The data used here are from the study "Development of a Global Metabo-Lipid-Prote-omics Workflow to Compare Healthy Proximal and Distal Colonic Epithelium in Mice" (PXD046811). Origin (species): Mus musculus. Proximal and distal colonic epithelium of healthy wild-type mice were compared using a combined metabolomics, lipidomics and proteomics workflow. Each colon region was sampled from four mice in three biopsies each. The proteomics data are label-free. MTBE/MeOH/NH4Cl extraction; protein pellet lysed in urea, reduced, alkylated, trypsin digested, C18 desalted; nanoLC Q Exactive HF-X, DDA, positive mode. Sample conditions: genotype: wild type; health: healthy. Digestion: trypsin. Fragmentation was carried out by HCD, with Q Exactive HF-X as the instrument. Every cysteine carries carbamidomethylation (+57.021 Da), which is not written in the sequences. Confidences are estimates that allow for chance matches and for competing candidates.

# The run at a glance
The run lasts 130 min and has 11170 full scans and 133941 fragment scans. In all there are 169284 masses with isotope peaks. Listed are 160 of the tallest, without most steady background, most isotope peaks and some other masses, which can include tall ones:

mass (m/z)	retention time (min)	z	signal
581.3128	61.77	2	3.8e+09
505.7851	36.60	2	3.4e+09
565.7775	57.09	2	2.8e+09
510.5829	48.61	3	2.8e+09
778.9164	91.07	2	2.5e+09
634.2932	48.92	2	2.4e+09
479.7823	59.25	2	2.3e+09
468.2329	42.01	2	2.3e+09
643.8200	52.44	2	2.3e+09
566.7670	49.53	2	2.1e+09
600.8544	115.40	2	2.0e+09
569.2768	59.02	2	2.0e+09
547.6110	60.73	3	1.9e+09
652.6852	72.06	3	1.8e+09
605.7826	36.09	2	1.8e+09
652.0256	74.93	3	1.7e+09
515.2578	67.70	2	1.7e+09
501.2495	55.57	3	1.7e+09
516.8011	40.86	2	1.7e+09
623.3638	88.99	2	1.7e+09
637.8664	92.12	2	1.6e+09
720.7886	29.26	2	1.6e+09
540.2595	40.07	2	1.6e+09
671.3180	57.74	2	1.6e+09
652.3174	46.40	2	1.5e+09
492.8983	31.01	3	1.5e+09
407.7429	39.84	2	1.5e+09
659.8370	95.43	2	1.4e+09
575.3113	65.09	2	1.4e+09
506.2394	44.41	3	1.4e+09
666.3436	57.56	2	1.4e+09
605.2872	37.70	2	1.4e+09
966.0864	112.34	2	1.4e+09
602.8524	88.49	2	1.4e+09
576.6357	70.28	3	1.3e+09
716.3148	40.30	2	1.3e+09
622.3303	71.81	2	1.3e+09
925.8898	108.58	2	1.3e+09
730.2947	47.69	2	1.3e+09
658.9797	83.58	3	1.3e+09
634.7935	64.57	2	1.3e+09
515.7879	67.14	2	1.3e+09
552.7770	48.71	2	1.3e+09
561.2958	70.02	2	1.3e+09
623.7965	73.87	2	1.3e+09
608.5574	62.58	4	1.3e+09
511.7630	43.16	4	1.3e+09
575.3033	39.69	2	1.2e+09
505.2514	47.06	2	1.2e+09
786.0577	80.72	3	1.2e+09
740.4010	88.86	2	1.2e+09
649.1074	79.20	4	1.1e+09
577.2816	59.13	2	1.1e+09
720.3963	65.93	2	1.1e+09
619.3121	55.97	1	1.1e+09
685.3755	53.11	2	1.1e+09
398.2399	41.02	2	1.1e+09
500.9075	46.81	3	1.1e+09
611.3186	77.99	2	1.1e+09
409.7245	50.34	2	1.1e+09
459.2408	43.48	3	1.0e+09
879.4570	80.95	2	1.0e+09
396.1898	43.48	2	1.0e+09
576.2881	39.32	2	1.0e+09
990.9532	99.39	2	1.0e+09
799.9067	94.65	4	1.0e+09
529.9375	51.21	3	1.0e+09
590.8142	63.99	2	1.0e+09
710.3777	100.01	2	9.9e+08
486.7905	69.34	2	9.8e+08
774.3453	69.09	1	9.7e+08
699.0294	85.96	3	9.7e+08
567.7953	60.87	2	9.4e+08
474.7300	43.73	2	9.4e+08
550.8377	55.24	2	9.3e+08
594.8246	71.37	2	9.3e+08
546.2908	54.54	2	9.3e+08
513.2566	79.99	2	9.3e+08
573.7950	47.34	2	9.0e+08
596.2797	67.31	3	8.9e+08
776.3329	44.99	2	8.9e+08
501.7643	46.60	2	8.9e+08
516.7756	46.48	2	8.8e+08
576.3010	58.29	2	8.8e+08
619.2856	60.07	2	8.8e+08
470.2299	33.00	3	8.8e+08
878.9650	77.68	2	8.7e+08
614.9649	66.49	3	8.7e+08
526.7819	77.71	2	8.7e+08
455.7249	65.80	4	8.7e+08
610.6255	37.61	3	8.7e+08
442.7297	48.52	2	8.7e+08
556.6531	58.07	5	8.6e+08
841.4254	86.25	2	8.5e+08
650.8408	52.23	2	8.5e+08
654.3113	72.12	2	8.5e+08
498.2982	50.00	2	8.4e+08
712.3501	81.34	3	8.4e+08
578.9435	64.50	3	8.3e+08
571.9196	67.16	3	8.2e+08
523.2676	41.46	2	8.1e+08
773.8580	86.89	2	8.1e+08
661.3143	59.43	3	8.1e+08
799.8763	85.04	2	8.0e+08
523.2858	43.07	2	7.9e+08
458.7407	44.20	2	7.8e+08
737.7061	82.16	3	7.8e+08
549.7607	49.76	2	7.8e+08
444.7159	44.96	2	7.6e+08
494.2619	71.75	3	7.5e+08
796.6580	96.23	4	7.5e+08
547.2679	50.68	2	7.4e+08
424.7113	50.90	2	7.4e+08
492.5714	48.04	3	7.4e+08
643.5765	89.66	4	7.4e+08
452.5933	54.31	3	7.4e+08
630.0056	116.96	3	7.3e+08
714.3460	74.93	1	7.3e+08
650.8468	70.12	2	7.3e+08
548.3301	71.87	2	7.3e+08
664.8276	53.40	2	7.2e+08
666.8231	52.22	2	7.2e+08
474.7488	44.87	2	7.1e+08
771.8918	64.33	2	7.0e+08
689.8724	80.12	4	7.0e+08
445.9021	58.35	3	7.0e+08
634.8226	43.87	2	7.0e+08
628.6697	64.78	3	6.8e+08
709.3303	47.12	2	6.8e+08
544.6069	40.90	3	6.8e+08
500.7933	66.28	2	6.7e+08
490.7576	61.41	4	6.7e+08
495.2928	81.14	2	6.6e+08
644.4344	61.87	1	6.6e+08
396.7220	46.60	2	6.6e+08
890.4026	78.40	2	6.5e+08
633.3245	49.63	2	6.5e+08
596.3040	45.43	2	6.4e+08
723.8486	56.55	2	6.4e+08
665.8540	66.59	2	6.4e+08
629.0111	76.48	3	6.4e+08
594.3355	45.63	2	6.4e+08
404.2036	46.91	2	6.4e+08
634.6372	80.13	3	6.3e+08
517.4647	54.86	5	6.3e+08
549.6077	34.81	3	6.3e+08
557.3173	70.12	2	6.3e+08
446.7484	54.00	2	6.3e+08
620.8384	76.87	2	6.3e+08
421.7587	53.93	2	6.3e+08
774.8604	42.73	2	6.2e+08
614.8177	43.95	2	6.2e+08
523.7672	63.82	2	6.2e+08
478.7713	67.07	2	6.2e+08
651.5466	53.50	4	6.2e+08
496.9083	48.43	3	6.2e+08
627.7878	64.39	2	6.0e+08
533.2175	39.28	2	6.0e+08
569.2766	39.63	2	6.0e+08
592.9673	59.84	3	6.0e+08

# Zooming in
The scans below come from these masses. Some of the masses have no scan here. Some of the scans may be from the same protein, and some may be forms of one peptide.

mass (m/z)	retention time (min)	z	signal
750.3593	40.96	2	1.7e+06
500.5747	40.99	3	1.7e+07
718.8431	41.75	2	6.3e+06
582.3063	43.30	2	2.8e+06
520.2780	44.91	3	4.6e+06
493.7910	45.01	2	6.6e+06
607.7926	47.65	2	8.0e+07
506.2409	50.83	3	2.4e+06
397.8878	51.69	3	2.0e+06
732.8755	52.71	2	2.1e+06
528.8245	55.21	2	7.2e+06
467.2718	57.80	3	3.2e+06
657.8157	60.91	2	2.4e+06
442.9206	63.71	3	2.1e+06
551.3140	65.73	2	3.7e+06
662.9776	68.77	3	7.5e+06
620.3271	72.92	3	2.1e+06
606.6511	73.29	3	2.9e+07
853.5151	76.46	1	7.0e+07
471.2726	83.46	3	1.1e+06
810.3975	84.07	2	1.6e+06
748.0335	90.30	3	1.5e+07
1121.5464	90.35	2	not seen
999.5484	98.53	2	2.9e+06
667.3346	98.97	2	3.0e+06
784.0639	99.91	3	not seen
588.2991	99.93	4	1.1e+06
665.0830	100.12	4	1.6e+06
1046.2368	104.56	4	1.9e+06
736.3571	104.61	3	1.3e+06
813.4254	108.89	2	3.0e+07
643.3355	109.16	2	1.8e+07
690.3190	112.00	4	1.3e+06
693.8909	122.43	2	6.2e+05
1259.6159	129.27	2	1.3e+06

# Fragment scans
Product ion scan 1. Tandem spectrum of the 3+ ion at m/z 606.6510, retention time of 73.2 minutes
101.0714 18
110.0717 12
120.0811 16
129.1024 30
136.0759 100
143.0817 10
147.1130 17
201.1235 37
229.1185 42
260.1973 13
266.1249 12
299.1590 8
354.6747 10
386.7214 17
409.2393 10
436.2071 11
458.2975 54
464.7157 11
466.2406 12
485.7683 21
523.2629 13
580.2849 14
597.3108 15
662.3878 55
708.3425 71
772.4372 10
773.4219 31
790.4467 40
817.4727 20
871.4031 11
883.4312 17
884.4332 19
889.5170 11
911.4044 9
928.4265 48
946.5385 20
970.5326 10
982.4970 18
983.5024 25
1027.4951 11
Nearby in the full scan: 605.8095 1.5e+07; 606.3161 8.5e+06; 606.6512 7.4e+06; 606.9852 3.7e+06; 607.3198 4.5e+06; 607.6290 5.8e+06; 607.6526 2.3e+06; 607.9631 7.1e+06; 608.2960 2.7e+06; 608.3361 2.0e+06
Interpretation: no confident match

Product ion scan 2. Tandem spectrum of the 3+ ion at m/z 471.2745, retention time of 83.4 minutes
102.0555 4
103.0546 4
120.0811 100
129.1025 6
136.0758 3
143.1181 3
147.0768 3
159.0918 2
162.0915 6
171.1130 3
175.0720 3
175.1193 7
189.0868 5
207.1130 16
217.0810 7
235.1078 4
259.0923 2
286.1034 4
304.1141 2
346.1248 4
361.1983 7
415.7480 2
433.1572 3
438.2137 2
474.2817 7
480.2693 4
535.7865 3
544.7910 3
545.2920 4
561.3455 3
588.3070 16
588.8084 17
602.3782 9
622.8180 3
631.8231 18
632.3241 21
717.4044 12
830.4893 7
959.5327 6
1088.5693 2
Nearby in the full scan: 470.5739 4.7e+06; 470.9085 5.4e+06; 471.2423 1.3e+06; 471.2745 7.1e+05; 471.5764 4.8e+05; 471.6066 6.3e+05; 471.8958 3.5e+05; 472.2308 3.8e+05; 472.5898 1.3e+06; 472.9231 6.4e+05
Interpretation: SLKYPYVAVMLK (possible)
Peaks accounted for:
y_1-H2O	129.10
imm Y	136.08
y_5	561.35
Probable second peptide in the scan: FSSEELDKLWR/3 at m/z 470.57, with y_1 175.12, b_2 235.11, y_2 361.20, y_3 474.28, y_4 602.38, y_5 717.40, y_6 830.49, y_7 959.53, y_8 1088.57

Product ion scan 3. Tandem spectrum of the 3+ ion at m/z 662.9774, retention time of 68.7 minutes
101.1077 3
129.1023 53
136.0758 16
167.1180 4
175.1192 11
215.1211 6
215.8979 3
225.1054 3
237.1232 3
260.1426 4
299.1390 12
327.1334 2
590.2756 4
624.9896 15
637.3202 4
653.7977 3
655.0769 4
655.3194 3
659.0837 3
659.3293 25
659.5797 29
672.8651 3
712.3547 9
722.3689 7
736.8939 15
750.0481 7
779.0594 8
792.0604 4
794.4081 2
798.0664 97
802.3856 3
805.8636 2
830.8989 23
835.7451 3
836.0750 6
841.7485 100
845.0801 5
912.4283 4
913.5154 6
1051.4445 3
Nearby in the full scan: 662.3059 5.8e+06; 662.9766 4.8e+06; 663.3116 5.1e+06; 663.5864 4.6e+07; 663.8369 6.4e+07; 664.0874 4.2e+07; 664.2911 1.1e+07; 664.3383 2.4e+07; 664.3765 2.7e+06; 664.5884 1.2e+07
Interpretation: YYGCGLTVPERLENCR (probable)
Peaks accounted for:
imm Y	136.08
y_1	175.12
a_2	299.14
b_2	327.13
y_10^2	637.32
y_12^2	722.37
y_13^2	802.39
y_14^2	830.90
y_15^2	912.43

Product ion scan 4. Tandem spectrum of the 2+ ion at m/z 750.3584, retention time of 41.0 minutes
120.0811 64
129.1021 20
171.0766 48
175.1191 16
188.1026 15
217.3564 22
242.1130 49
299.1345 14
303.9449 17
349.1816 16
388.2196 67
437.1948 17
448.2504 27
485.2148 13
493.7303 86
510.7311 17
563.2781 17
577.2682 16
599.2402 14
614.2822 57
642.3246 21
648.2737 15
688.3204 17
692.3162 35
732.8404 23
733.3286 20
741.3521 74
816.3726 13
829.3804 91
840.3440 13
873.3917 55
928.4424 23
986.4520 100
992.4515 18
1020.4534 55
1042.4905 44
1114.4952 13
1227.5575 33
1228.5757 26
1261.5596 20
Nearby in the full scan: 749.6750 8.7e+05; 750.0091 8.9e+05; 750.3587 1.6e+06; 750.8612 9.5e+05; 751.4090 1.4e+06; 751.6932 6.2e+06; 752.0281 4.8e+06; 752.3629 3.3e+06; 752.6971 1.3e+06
Interpretation: ESLQNVHEDVSSR (confident)
Peaks accounted for:
y_1	175.12
y_3	349.18
y_4	448.25
y_5	563.28
y_10-NH3^2	577.27
y_11^2	642.32
y_6	692.32
p-H2O^2	741.35
y_7	829.38
y_8	928.44
y_9	1042.49

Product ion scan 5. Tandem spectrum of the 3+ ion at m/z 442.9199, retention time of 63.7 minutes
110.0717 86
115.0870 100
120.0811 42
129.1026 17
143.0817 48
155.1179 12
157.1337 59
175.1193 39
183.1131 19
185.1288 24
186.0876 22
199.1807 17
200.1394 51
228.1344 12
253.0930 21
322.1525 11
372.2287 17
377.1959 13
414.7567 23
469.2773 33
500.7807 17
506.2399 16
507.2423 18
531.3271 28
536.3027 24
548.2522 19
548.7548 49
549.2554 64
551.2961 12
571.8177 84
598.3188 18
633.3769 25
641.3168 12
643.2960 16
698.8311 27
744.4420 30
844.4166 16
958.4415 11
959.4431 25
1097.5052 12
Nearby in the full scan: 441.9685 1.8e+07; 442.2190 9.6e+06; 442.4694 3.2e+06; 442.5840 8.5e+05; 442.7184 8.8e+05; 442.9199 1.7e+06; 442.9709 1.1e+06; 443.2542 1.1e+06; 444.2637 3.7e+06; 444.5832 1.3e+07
Interpretation: ALAAGDAIAEIRR (probable)
Peaks accounted for:
a_2	157.13
y_1	175.12
b_2	185.13
y_7^2	414.76
y_9^2	500.78
y_10^2	536.30
y_11^2	571.82

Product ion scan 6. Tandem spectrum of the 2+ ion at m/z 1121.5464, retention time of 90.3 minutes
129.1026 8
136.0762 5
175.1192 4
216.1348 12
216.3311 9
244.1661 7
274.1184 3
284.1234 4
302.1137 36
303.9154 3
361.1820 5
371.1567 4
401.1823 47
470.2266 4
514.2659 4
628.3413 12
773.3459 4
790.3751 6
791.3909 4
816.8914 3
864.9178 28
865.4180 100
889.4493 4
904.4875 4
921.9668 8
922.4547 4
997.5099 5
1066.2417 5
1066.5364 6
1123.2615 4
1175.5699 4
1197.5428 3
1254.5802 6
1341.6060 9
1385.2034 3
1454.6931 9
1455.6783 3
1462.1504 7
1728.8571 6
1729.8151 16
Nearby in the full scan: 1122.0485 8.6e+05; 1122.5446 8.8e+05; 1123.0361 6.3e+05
Interpretation: DWVIPPISCPENEKGEFPK (possible)
Peaks accounted for:
y_1-H2O	129.10
y_2	244.17
a_2	274.12
b_2	302.11
b_3	401.18
b_4	514.27
y_15^2	864.92

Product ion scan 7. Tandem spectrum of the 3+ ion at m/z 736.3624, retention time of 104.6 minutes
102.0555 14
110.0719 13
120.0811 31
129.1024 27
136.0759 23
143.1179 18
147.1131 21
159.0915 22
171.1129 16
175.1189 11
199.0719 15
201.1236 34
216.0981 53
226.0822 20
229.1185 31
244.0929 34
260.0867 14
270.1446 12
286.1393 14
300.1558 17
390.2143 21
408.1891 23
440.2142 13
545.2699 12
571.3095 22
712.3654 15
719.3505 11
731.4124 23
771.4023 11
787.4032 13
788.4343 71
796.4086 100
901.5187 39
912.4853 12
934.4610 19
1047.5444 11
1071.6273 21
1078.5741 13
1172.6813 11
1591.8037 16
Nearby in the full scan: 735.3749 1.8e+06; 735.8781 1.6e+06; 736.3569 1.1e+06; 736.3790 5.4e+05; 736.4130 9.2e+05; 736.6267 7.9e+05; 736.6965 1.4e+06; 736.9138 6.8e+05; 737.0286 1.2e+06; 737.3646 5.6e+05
Interpretation: NEDGSIPATFQIYHMIGWK (probable)
Peaks accounted for:
imm E	102.06
imm H	110.07
imm F	120.08
y_1-H2O	129.10
imm Y	136.08
int IG-CO	143.12
y_1	147.11
imm W	159.09
int IG	171.11
int SI	201.12
a_2	216.10
b_2-H2O	226.08
b_2	244.09
int DGS	260.09
int PAT	270.14
y_3	390.21
int PATFQ	545.27
y_11^2	712.37
y_6	771.40
y_13-H2O^2	787.40
y_13^2	796.41
y_7	934.46
y_8	1047.54
y_13	1591.80
Probable second peptide in the scan: DIATGLIGPLITCK/2 at m/z 736.42, with b_2 229.12, b_3 300.16, y_3 408.19, b_6 571.31, y_6 731.41, y_7 788.43, y_8 901.52, y_10 1071.63

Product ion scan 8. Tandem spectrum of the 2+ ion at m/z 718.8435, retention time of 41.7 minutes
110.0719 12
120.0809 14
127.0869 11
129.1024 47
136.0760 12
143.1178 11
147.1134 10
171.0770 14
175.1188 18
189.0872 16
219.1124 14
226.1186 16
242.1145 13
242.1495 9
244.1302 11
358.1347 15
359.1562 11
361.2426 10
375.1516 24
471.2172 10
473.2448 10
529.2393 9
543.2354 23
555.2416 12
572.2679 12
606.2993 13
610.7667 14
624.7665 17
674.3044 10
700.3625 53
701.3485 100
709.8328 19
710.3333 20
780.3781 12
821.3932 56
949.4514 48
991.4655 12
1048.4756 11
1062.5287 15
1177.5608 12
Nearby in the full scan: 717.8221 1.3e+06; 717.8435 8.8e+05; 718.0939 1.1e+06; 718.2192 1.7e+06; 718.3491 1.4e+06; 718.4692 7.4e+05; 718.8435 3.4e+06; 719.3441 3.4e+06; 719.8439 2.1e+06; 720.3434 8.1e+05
Interpretation: TSADLQTNACVTR (confident)
Peaks accounted for:
b_2-H2O	171.08
y_1	175.12
b_2	189.09
b_3-H2O	242.11
b_4	375.15
y_5	606.30
p-H2O^2	709.83
p-NH3^2	710.33
y_7	821.39
y_8	949.45
y_9	1062.53
y_10	1177.56

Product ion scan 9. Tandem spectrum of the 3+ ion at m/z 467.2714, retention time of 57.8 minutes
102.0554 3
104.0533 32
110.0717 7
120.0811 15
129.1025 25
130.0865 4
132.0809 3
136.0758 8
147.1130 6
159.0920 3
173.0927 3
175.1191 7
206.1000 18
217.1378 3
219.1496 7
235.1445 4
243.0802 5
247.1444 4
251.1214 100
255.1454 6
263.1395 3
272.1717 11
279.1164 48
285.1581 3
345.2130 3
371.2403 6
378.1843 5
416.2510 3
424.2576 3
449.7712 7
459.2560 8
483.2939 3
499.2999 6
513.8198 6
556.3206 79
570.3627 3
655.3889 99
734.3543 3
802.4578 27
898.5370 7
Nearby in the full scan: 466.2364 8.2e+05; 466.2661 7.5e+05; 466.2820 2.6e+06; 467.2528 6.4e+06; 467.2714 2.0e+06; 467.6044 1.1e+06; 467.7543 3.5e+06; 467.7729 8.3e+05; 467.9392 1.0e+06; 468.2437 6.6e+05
Interpretation: (ac)-SMLKPSGLKAPTK (probable)
Peaks accounted for:
a_1	102.06
imm M	104.05
y_1-H2O	129.10
y_1-NH3	130.09
y_1	147.11
b_2-H2O	243.08
y_3	345.21
y_4	416.25
y_12^3	424.26
y_9^2	449.77
y_10^2	513.82
y_11^2	570.36
y_9	898.54
Probable second peptide in the scan: MFVGQVPR/2 at m/z 467.25, with y_1 175.12, y_2 272.17, b_2 279.12, y_3 371.24, b_3 378.18, y_4 499.30, y_5 556.32, y_6 655.39, y_7 802.46

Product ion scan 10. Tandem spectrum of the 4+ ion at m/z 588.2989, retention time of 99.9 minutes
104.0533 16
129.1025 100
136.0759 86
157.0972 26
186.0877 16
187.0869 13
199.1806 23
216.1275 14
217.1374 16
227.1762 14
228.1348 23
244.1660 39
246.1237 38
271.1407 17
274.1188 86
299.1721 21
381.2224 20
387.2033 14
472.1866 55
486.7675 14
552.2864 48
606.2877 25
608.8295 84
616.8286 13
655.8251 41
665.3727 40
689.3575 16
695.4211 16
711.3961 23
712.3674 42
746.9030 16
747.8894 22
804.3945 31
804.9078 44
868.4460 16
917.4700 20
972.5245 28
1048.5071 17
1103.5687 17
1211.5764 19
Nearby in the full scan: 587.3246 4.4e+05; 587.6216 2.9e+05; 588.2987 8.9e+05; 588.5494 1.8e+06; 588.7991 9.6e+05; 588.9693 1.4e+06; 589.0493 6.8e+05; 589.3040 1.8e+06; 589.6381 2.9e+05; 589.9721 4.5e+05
Interpretation: SWLPMGADYIIMNYSVKHPK (confident)
Peaks accounted for:
imm M	104.05
y_1-H2O	129.10
imm Y	136.08
int II-CO	199.18
int II	227.18
y_2	244.17
a_2	246.12
b_2	274.12
y_3	381.22
b_3	387.20
int PMGAD	472.19
y_8^2	486.77
y_9^2	552.29
y_10^2	608.83
y_11^2	665.37
y_6	695.42
y_12^2	746.90
y_15^2	868.45
y_8	972.52
y_9	1103.57
Probable second peptide in the scan: GVNAIVYMIDAADREK/3 at m/z 588.97, with b_2 157.10, b_3 271.14, y_6 689.36, y_8 917.47, y_9 1048.51, y_10 1211.58

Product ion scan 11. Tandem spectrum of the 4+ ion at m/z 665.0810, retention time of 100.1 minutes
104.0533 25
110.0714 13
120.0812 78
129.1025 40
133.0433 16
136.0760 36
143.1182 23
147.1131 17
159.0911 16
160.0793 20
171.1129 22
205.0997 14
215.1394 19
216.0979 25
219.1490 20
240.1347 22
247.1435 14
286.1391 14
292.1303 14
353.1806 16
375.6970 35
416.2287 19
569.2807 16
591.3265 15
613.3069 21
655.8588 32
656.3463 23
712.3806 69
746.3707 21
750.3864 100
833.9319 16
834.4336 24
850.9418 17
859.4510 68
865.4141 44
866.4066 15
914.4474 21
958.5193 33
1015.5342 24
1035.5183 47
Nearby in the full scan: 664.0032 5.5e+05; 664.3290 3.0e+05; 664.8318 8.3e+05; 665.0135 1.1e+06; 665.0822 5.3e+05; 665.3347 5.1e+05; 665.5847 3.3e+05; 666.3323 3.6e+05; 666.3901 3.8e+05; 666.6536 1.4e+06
Interpretation: SELIDFQWKLGMAVSSDSCRSLK (possible)
Peaks accounted for:
imm M	104.05
imm F	120.08
y_1-H2O	129.10
imm C(cam)	133.04
y_1	147.11
imm W	159.09
y_6^2	375.70
y_6	750.39
y_7	865.41

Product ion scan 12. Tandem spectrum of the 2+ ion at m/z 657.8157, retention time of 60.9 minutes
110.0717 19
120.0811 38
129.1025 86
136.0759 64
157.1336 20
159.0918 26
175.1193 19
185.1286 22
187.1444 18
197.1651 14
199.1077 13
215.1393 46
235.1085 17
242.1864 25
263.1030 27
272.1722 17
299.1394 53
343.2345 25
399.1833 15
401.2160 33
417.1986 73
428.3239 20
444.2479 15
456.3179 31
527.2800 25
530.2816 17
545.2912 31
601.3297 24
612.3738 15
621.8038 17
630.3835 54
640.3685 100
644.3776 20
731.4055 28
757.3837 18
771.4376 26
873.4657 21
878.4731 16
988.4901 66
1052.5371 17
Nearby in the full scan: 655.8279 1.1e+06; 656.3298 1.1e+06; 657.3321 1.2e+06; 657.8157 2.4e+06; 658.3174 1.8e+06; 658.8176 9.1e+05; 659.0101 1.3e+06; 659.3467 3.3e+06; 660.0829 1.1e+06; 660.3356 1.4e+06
Interpretation: YYGCGLTVPER (probable)
Peaks accounted for:
imm Y	136.08
y_1	175.12
a_2	299.14
y_3	401.22
y_5	601.33
y_7	771.44
y_9	988.49

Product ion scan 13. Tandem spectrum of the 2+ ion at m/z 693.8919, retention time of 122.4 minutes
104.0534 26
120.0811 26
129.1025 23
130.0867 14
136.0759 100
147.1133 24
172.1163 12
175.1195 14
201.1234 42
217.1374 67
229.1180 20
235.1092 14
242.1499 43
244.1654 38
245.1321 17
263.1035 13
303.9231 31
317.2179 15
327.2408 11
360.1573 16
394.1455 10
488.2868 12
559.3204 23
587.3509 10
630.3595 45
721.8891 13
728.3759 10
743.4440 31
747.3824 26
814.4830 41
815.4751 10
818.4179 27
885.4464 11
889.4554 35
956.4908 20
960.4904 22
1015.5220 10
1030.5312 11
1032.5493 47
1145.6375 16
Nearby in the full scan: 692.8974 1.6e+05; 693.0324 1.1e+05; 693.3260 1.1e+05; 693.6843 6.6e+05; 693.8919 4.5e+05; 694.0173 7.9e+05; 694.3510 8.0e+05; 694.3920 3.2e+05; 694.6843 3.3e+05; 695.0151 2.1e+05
Interpretation: AGLLW(diox)ALAAALER (probable)
Peaks accounted for:
y_1	175.12
b_3	242.15
y_4	488.29
y_5	559.32
y_6	630.36
y_7	743.44
y_8	814.48
y_9-NH3	1015.52
y_9	1032.55
y_10	1145.64

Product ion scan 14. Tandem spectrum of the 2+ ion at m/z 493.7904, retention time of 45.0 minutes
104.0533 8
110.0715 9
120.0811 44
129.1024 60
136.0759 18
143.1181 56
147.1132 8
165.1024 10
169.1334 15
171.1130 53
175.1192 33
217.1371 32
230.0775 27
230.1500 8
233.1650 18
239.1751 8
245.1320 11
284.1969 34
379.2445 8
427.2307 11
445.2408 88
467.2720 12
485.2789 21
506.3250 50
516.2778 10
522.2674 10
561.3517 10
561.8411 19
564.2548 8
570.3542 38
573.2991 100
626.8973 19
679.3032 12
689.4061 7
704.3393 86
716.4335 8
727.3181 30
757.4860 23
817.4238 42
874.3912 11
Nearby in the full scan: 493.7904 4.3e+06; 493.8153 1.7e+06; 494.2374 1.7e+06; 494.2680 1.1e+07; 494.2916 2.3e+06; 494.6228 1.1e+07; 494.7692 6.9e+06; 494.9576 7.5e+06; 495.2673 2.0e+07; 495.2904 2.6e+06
Interpretation: NRDVITLR (likely)
Peaks accounted for:
y_1	175.12
p-NH3^2	485.28
y_6	716.43

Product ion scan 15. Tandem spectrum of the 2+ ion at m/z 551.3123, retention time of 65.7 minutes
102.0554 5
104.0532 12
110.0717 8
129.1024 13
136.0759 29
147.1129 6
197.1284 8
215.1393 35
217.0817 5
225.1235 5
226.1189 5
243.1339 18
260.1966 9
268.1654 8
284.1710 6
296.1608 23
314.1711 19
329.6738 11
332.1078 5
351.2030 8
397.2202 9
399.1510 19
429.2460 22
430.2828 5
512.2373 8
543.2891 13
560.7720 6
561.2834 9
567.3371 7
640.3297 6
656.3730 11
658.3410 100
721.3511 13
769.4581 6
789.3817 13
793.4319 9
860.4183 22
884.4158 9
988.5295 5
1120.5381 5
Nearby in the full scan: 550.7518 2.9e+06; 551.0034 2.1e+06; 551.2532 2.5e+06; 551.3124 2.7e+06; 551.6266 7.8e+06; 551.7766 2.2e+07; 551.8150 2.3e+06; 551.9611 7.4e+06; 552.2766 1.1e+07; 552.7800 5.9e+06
Interpretation: ISELEAALQK (possible) or LEKLENEVK (unlikely)
The evidence is split between these peptides.
Peaks accounted for (first sequence):
imm E	102.06
y_1-H2O	129.10
y_1	147.11
y_9	988.53
Probable second peptide in the scan: ELAMPGEDLK/2 at m/z 551.78, with b_2 243.13, y_2 260.20, b_3 314.17, y_6 658.34, y_7 789.38, y_8 860.42

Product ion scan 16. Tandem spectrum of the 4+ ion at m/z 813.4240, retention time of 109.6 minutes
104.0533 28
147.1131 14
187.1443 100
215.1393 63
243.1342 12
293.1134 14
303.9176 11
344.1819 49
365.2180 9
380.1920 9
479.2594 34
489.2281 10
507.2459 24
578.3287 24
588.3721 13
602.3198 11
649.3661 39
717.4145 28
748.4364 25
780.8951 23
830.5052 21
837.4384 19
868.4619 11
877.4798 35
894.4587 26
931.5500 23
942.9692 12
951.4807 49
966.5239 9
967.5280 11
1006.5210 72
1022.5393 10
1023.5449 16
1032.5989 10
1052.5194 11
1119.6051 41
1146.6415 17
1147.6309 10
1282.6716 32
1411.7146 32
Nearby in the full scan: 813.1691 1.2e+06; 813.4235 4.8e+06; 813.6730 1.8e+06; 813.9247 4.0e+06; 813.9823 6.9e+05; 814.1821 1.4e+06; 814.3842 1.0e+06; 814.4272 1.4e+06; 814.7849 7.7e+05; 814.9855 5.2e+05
Interpretation: EIHLQIGQVHEEFINNMANTTIESLIQK at M+1 (probable)
Peaks accounted for:
imm M	104.05
y_1	147.11
a_2	215.14
b_2	243.13
int TIE	344.18
b_3	380.19
y_5	588.37
y_6	717.41
b_13^2	780.90
y_7	830.51
b_14^2	837.44
b_15^2	894.46
y_8	931.55
b_16-NH3^2	942.97
b_16^2	951.48
y_9	1032.60
b_18^2	1052.52
y_10	1146.64

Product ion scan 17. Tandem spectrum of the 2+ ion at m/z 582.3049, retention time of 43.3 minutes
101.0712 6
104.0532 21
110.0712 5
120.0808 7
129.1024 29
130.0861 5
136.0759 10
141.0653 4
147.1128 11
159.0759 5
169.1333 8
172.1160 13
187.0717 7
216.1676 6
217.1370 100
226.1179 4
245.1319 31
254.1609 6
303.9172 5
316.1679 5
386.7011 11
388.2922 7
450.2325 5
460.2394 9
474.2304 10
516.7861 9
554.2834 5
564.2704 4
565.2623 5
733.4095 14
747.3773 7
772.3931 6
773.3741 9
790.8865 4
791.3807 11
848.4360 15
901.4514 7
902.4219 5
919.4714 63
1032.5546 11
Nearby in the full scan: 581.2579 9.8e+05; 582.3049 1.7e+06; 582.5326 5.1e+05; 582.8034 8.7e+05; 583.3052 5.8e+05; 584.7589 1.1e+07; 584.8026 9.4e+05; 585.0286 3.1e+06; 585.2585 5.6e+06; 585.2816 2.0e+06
Interpretation: MLADTEDKLK (confident)
Peaks accounted for:
imm M	104.05
y_1-H2O	129.10
y_1-NH3	130.09
y_1	147.11
int AD-CO	159.08
int AD	187.07
a_2	217.14
b_2	245.13
b_3	316.17
y_3	388.29
y_8^2	460.24
y_9^2	516.79
y_6	733.41
y_7	848.44
y_8	919.47
y_9	1032.55

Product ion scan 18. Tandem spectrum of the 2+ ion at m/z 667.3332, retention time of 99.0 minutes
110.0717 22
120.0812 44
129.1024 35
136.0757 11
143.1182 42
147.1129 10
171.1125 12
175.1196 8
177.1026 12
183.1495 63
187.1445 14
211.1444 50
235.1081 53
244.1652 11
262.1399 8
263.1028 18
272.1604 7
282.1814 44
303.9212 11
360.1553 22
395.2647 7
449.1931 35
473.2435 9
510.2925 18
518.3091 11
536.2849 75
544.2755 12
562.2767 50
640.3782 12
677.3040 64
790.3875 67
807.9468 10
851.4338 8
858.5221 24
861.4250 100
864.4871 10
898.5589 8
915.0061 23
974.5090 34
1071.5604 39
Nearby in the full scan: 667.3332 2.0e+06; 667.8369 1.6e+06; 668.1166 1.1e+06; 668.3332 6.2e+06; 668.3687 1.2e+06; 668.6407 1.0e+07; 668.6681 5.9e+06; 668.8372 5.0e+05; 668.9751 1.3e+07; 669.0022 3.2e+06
Interpretation: DFPLALDIGCGR (confident)
Peaks accounted for:
imm F	120.08
int IG-CO	143.12
int IG	171.11
y_1	175.12
int PL-CO	183.15
int PL	211.14
a_2	235.11
b_2	263.10
int PLA	282.18
b_3	360.16
int PLAL	395.26
y_4	449.19
b_4	473.24
int PLALD	510.29
y_10^2	536.28
b_5	544.28
y_5	562.28
y_6	677.30
y_7	790.39
y_8	861.43
y_9	974.51
y_10	1071.56

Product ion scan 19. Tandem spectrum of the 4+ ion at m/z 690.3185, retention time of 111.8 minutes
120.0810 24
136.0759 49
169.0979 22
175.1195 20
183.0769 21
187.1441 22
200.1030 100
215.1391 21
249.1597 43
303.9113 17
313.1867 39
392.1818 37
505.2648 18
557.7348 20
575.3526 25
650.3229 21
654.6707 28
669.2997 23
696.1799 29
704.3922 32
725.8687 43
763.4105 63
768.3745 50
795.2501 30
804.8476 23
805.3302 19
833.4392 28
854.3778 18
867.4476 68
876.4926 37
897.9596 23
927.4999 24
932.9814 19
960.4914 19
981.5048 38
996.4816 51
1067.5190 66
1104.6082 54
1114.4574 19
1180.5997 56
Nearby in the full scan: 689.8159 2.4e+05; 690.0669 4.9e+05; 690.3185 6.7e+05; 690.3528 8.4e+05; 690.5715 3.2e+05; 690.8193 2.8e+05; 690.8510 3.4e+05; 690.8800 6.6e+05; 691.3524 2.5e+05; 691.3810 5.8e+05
Interpretation: MECCDVPAETLYDVLHDIEYRK at M+2 (possible)
Peaks accounted for:
imm Y	136.08
y_16^3	654.67
b_5	696.18
y_11^2	725.87
b_6	795.25
y_15^2	932.98
y_7	960.49
y_16^2	981.50

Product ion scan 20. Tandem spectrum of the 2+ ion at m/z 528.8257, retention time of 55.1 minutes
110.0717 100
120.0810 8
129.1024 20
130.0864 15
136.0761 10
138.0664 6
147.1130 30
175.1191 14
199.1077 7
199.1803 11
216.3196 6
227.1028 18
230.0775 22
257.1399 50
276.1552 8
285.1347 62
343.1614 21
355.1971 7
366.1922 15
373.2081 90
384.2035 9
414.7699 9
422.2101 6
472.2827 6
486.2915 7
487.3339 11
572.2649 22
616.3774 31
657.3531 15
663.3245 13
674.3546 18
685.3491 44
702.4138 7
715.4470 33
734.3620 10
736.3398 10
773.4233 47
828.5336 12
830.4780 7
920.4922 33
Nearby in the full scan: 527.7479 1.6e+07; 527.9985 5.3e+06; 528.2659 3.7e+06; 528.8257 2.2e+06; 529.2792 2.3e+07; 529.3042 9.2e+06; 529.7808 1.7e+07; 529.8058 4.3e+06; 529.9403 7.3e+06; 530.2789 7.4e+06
Interpretation: LLDLDALRK (likely) or LLQSQLQVK (unlikely)
The evidence is split between these peptides.
Peaks accounted for (first sequence):
y_1-H2O	129.10
y_1-NH3	130.09
y_1	147.11
a_2	199.18
y_8^2	472.28
y_4	487.33
y_6	715.45
y_7	830.48

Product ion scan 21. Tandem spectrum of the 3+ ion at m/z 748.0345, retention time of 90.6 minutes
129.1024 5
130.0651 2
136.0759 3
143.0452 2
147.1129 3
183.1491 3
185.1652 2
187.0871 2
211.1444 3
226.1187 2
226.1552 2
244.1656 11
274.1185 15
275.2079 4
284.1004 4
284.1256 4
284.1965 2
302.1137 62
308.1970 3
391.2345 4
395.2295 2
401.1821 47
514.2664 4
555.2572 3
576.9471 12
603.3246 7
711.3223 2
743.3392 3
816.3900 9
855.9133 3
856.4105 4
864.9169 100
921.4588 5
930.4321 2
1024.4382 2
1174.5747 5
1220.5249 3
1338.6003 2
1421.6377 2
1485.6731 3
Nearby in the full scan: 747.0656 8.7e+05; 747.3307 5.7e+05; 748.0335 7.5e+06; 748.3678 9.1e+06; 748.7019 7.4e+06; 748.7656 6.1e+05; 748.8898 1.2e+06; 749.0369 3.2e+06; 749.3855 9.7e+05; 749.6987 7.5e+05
Interpretation: DWVIPPISCPENEKGEFPK (confident)
Peaks accounted for:
y_1-H2O	129.10
y_1	147.11
int IP-CO	183.15
int IP	211.14
y_2-H2O	226.16
y_2	244.17
a_2	274.12
b_2-H2O	284.10
b_2	302.11
int IPP	308.20
y_3	391.23
int PPIS	395.23
b_3	401.18
b_4	514.27
int PPISC	555.26
y_12^2	711.32
y_14^2	816.39
y_15-H2O^2	855.91
y_15-NH3^2	856.41
y_15^2	864.92
y_16^2	921.46
y_10	1174.57
y_12	1421.64

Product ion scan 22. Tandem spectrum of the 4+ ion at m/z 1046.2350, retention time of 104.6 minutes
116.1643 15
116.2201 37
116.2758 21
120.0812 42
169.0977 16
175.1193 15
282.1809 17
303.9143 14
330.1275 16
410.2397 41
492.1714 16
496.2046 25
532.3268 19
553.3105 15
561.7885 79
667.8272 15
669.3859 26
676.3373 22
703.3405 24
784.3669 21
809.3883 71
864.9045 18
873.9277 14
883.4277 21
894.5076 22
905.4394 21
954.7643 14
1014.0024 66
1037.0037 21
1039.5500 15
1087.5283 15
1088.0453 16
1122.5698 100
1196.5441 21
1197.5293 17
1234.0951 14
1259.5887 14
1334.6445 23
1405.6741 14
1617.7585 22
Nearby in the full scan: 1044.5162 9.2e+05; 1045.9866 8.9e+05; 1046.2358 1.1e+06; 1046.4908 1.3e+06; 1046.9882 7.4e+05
Interpretation: ANGEVNPHYDGTFLFDNDFPALQPDAPDPGPSDHPLFR at M+2 (possible) or AN(deam)GEVNPHYDGTFLFDNDFPALQPDAPDPGPSDHPLFR at M+1 (unlikely) or ANGEVN(deam)PHYDGTFLFDNDFPALQPDAPDPGPSDHPLFR at M+1 (unlikely)
A deamidated peptide is hard to tell from a heavier isotope of the unmodified one.
Peaks accounted for (first sequence):
imm F	120.08
int PA	169.10
y_1	175.12
int PAL	282.18
int PALQ	410.24
int FDND	492.17
int PDAPD	496.20
y_4	532.33
y_10^2	561.79
y_12^2	667.83
y_5	669.39
y_19^3	676.34
y_13^2	703.34
y_15^2	809.39
y_16-NH3^2	864.90
y_19^2	1014.00
y_20^2	1087.53
y_10	1122.57
y_23^2	1259.59
y_12	1334.64
y_13	1405.67
y_15	1617.76

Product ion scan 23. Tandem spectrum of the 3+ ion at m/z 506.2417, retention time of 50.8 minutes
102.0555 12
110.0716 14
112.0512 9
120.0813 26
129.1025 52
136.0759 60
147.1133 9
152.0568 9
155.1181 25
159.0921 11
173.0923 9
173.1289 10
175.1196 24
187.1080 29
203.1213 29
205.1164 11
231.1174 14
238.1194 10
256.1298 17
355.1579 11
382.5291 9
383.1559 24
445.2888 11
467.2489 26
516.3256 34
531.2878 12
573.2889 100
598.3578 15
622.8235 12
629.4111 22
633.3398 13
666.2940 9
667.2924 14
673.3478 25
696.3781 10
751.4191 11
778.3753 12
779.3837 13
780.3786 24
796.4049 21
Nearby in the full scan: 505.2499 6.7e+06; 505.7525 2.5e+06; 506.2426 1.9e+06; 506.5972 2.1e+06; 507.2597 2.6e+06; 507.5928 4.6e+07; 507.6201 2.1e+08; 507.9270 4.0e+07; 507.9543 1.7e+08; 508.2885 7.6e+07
Interpretation: KDMGFTEEEFKR (possible)
Peaks accounted for:
imm E	102.06
imm F	120.08
y_1	175.12

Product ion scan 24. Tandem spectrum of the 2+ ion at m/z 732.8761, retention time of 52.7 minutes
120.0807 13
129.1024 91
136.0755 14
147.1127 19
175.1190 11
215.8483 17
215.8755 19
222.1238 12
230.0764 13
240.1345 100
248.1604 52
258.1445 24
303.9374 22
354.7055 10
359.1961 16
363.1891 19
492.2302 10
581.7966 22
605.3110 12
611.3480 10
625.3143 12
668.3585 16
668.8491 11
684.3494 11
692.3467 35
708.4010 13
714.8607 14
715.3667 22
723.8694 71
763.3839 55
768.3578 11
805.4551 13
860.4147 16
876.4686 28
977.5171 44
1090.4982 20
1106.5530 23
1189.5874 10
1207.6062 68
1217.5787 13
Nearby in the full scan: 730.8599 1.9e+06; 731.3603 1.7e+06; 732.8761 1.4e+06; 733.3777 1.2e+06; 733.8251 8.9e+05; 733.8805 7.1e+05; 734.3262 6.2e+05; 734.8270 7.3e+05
Interpretation: EKTETLASLEDTK (confident)
Peaks accounted for:
y_1-H2O	129.10
y_1	147.11
b_2-H2O	240.13
y_2	248.16
b_2	258.14
b_3	359.20
y_3	363.19
y_4	492.23
y_5	605.31
y_12^2	668.36
y_6	692.35
p-H2O^2	723.87
y_7	763.38
y_8	876.47
y_9	977.52
y_10	1106.55
y_11-H2O	1189.59
y_11	1207.61

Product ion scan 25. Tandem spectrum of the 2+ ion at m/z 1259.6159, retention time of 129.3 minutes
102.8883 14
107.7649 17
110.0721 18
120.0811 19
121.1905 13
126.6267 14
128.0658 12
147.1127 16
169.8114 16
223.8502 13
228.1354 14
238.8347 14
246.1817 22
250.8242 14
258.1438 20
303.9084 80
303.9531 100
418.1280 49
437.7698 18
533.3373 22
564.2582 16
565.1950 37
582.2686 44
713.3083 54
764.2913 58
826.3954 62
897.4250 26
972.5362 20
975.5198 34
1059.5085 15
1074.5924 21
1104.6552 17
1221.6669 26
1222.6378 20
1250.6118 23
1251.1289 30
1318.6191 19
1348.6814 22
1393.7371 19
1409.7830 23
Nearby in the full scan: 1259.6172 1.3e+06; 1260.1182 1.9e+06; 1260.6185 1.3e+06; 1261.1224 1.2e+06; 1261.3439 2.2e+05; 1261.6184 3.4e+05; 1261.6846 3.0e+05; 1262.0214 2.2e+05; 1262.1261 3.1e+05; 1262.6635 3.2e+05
Interpretation: (ac)-MIASHMIACLFTELNQNQVQK (probable)
Peaks accounted for:
imm H	110.07
imm F	120.08
y_1	147.11
y_2-NH3	258.14
b_5-H2O	564.26
b_5	582.27
b_6	713.31
b_7	826.40
b_8	897.43
p-H2O^2	1250.61
y_11	1348.68

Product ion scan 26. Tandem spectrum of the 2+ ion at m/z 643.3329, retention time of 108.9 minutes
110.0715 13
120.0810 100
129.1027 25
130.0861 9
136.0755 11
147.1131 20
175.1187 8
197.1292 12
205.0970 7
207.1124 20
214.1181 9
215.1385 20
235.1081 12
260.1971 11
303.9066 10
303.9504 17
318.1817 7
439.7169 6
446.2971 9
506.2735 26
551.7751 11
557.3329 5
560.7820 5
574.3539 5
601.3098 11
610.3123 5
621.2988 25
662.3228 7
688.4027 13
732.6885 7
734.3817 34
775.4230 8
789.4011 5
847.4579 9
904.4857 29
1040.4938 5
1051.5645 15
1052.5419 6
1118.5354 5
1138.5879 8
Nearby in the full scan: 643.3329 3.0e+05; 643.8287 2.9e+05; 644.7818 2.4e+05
Interpretation: FSFGLLDSPFR (confident)
Peaks accounted for:
imm F	120.08
y_1	175.12
int FG	205.10
a_2	207.11
b_2	235.11
int FGL	318.18
y_4	506.27
y_5	621.30
y_6	734.38
y_7	847.46
y_8	904.49
y_9	1051.56
y_10	1138.59

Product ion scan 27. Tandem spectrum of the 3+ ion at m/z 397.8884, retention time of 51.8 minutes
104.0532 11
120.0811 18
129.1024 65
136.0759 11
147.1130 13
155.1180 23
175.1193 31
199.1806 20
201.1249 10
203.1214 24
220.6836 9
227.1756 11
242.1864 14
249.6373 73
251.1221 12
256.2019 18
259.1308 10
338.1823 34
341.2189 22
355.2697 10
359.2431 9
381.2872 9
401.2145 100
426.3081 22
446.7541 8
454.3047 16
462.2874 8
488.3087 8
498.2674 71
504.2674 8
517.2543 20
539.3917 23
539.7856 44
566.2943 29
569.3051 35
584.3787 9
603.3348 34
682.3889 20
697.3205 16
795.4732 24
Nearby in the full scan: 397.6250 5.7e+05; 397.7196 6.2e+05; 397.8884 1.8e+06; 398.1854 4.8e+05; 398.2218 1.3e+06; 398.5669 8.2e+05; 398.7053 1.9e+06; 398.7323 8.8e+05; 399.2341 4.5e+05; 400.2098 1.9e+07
Interpretation: IADRVYDIAR (probable)
Peaks accounted for:
imm Y	136.08
y_1	175.12
y_3	359.24
y_7^2	446.75
y_8^2	504.27
y_9^2	539.79

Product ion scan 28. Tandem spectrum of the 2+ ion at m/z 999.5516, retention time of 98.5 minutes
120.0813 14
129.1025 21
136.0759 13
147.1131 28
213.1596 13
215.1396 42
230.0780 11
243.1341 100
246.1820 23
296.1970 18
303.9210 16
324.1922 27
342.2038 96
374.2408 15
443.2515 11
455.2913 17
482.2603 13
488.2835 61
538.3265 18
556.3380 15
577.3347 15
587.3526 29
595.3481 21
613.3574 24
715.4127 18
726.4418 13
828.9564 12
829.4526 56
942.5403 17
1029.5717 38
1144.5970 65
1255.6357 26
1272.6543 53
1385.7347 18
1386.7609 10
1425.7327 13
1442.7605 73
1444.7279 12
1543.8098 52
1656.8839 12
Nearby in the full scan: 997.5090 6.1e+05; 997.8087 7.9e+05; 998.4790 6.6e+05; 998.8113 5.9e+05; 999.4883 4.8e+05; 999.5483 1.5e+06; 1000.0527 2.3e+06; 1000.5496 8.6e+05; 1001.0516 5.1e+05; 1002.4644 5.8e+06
Interpretation: ELVLTGLQDSLNQVNQVK (confident)
Peaks accounted for:
y_1-H2O	129.10
y_1	147.11
int LV	213.16
a_2	215.14
b_2	243.13
y_2	246.18
b_3-H2O	324.19
b_3	342.20
y_3	374.24
b_4	455.29
y_4	488.28
b_5-H2O	538.33
b_5	556.34
y_5	587.35
b_6-H2O	595.35
b_6	613.36
y_6	715.41
b_7	726.44
y_15^2	828.96
y_7	829.45
y_8	942.54
y_9	1029.57
y_10	1144.60
y_11-NH3	1255.64
y_11	1272.65
y_12	1385.73
y_13-NH3	1425.73
y_13	1442.76
y_14	1543.81
y_15	1656.88

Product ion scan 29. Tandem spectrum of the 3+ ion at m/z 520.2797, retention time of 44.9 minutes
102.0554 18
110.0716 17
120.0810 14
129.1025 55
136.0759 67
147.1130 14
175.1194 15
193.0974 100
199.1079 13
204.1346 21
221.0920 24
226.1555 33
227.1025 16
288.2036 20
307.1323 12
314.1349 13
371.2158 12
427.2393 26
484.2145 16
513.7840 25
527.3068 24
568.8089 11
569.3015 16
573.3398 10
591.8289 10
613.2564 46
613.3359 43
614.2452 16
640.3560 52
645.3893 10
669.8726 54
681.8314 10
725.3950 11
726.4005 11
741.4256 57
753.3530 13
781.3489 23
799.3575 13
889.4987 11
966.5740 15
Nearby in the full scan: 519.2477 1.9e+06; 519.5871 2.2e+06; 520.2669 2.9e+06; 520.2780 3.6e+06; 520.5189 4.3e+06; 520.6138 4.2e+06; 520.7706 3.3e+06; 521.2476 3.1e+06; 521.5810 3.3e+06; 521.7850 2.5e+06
Interpretation: GYIAQHLDKETVGK (probable)
Peaks accounted for:
imm E	102.06
imm H	110.07
y_1-H2O	129.10
imm Y	136.08
y_1	147.11
a_2	193.10
y_2	204.13
b_2	221.09
y_9^2	513.78
y_10-H2O^2	568.81
y_10-NH3^2	569.30
y_11^2	613.34
y_12^2	669.87
y_8	889.50
Probable second peptide in the scan: EESREPAPESPKPAGVEIR/4 at m/z 520.27, with y_1 175.12, y_2 288.20, y_5 573.34, y_7 741.43, b_7 799.36, y_9 966.57

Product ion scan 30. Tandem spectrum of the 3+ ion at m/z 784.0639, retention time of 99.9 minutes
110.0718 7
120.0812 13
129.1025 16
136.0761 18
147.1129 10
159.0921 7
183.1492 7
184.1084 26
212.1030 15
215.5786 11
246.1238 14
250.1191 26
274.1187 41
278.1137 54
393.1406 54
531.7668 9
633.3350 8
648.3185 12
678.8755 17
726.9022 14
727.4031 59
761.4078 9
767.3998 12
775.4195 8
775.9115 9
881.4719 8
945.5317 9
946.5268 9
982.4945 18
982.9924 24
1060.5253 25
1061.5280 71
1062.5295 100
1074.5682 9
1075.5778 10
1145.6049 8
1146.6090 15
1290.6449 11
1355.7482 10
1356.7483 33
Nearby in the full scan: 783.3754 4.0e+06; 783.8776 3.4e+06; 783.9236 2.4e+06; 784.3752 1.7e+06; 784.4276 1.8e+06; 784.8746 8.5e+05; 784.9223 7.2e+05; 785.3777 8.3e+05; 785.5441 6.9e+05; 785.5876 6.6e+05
Interpretation: SWLPMGADYIIMNYSVKHPK (possible)
Peaks accounted for:
imm H	110.07
y_1-H2O	129.10
imm Y	136.08
y_1	147.11
imm W	159.09
a_2	246.12
b_2	274.12
y_17^2	982.49
y_17^2+i	982.99
Probable second peptide in the scan: NPPLAEALLSGDLEK/2 at m/z 783.92, with b_2 212.10, y_6 648.32, y_7 761.41, y_9 945.53, y_10 1074.57, y_11 1145.60, y_13 1355.75

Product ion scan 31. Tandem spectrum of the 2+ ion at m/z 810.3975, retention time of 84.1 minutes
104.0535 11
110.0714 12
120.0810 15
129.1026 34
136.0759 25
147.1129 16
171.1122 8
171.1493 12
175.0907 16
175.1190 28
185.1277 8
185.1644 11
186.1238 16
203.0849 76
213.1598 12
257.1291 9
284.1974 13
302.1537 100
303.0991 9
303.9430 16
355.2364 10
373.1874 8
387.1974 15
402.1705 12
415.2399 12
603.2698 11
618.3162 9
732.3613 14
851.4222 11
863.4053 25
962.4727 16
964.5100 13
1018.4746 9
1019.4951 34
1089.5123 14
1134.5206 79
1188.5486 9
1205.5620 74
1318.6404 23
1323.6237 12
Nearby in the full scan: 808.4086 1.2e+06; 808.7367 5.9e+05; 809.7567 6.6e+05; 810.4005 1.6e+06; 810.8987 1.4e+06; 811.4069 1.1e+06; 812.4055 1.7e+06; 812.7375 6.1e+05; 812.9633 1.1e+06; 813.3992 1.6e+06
Interpretation: MAVLAN(deam)GVMNSLQDR (confident)
Peaks accounted for:
imm M	104.05
int AV	171.11
a_2	175.09
y_1	175.12
int LA	185.13
int VL-CO	185.16
b_2	203.08
int VL	213.16
int AVL	284.20
b_3	302.15
int AVLA	355.24
b_4	415.24
y_5	618.32
y_6	732.36
y_7	863.41
y_8	962.47
y_9	1019.50
b_11	1089.51
y_10	1134.52
y_11	1205.56
y_12	1318.64

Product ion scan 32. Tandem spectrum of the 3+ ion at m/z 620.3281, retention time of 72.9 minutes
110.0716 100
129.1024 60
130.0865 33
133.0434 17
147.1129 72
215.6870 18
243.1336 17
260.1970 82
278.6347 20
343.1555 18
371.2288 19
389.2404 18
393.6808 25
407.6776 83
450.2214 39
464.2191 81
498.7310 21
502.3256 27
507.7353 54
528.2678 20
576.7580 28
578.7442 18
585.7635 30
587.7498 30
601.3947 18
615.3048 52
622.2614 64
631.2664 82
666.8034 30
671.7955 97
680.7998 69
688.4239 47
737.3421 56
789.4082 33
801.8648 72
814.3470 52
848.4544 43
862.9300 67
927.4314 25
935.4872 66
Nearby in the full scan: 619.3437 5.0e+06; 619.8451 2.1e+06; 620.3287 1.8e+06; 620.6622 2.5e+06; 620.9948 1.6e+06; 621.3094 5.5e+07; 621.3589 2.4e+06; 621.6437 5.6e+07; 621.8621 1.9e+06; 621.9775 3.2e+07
Interpretation: LRLDYQHEIESLQSK (possible)
Peaks accounted for:
imm H	110.07
y_1-H2O	129.10
y_1-NH3	130.09
y_1	147.11
b_8^2	528.27
Probable second peptide in the scan: HFRDEELSCSVLELK/3 at m/z 621.31, with y_2 260.20, y_3 389.24, y_4 502.33, y_5 601.39, y_6 688.42, b_6 814.35, y_7 848.45, b_7 927.43, y_8 935.49

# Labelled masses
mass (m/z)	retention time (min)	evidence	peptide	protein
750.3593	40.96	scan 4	ESLQNVHEDVSSR	As3mt
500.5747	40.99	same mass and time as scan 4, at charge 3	ESLQNVHEDVSSR	As3mt
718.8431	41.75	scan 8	TSADLQTNACVTR	As3mt
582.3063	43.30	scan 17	MLADTEDKLK	Clip1
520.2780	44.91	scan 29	GYIAQHLDKETVGK	Ndufaf5
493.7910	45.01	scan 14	NRDVITLR (uncertain)	Stard10, if the peptide is right
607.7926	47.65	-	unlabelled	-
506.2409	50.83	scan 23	KDMGFTEEEFKR (uncertain)	Ada, if the peptide is right
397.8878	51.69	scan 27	IADRVYDIAR	Ndufaf5
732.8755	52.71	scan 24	EKTETLASLEDTK	Clip1
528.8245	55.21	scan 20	LLDLDALRK (uncertain)	Clip1, if the peptide is right
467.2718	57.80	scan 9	(ac)-SMLKPSGLKAPTK	Clip1
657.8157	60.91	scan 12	YYGCGLTVPER	As3mt
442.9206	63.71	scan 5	ALAAGDAIAEIRR	Dusp23
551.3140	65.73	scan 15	ISELEAALQK (uncertain)	Hook1, if the peptide is right
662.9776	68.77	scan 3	YYGCGLTVPERLENCR	As3mt
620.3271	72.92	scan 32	LRLDYQHEIESLQSK (uncertain)	Clip1, if the peptide is right
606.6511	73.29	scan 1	unlabelled	-
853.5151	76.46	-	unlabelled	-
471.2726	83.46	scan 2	SLKYPYVAVMLK (uncertain)	Commd6, if the peptide is right
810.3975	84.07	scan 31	MAVLAN(deam)GVMNSLQDR	Arfgap2
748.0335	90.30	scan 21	DWVIPPISCPENEKGEFPK	Cdh1
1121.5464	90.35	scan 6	DWVIPPISCPENEKGEFPK (uncertain)	Cdh1, if the peptide is right
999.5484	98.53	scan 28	ELVLTGLQDSLNQVNQVK	Clip1
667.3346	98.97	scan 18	DFPLALDIGCGR	Ndufaf5
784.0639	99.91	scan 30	SWLPMGADYIIMNYSVKHPK (uncertain)	Stard10, if the peptide is right
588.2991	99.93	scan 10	SWLPMGADYIIMNYSVKHPK	Stard10
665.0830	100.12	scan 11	SELIDFQWKLGMAVSSDSCRSLK (only a guess)	Commd6, if the peptide is right
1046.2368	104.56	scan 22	ANGEVNPHYDGTFLFDNDFPALQPDAPDPGPSDHPLFR at M+2 (uncertain)	Galt
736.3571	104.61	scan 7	NEDGSIPATFQIYHMIGWK	Ndufaf5
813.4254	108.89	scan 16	EIHLQIGQVHEEFINNMANTTIESLIQK at M+1	Fcho2
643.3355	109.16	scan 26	FSFGLLDSPFR	Smchd1
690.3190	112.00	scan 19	MECCDVPAETLYDVLHDIEYRK at M+2 (uncertain)	Stard10, if the peptide is right
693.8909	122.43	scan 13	AGLLW(diox)ALAAALER	Aldh16a1
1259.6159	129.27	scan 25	(ac)-MIASHMIACLFTELNQNQVQK	Hk2

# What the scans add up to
- Scans 3, 4, 8 and 12: 4 peptides of Arsenite methyltransferase (As3mt, Q91WU5). These scans cover residues 24-36 and 46-74 of its 376 residues.
- Scans 7, 18, 27 and 29: 4 peptides of Arginine-hydroxylase NDUFAF5, mitochondrial (Ndufaf5, A2APY7). These scans cover residues 79-114 and 292-310 of its 343 residues.
- Scans 9, 17, 24 and 28: 4 peptides of CAP-Gly domain-containing linker protein 1 (Clip1, Q922J3). These scans cover residues 2-14, 782-799, 1003-1012 and 1054-1066 of its 1391 residues. Scans 20 and 32 may belong here too.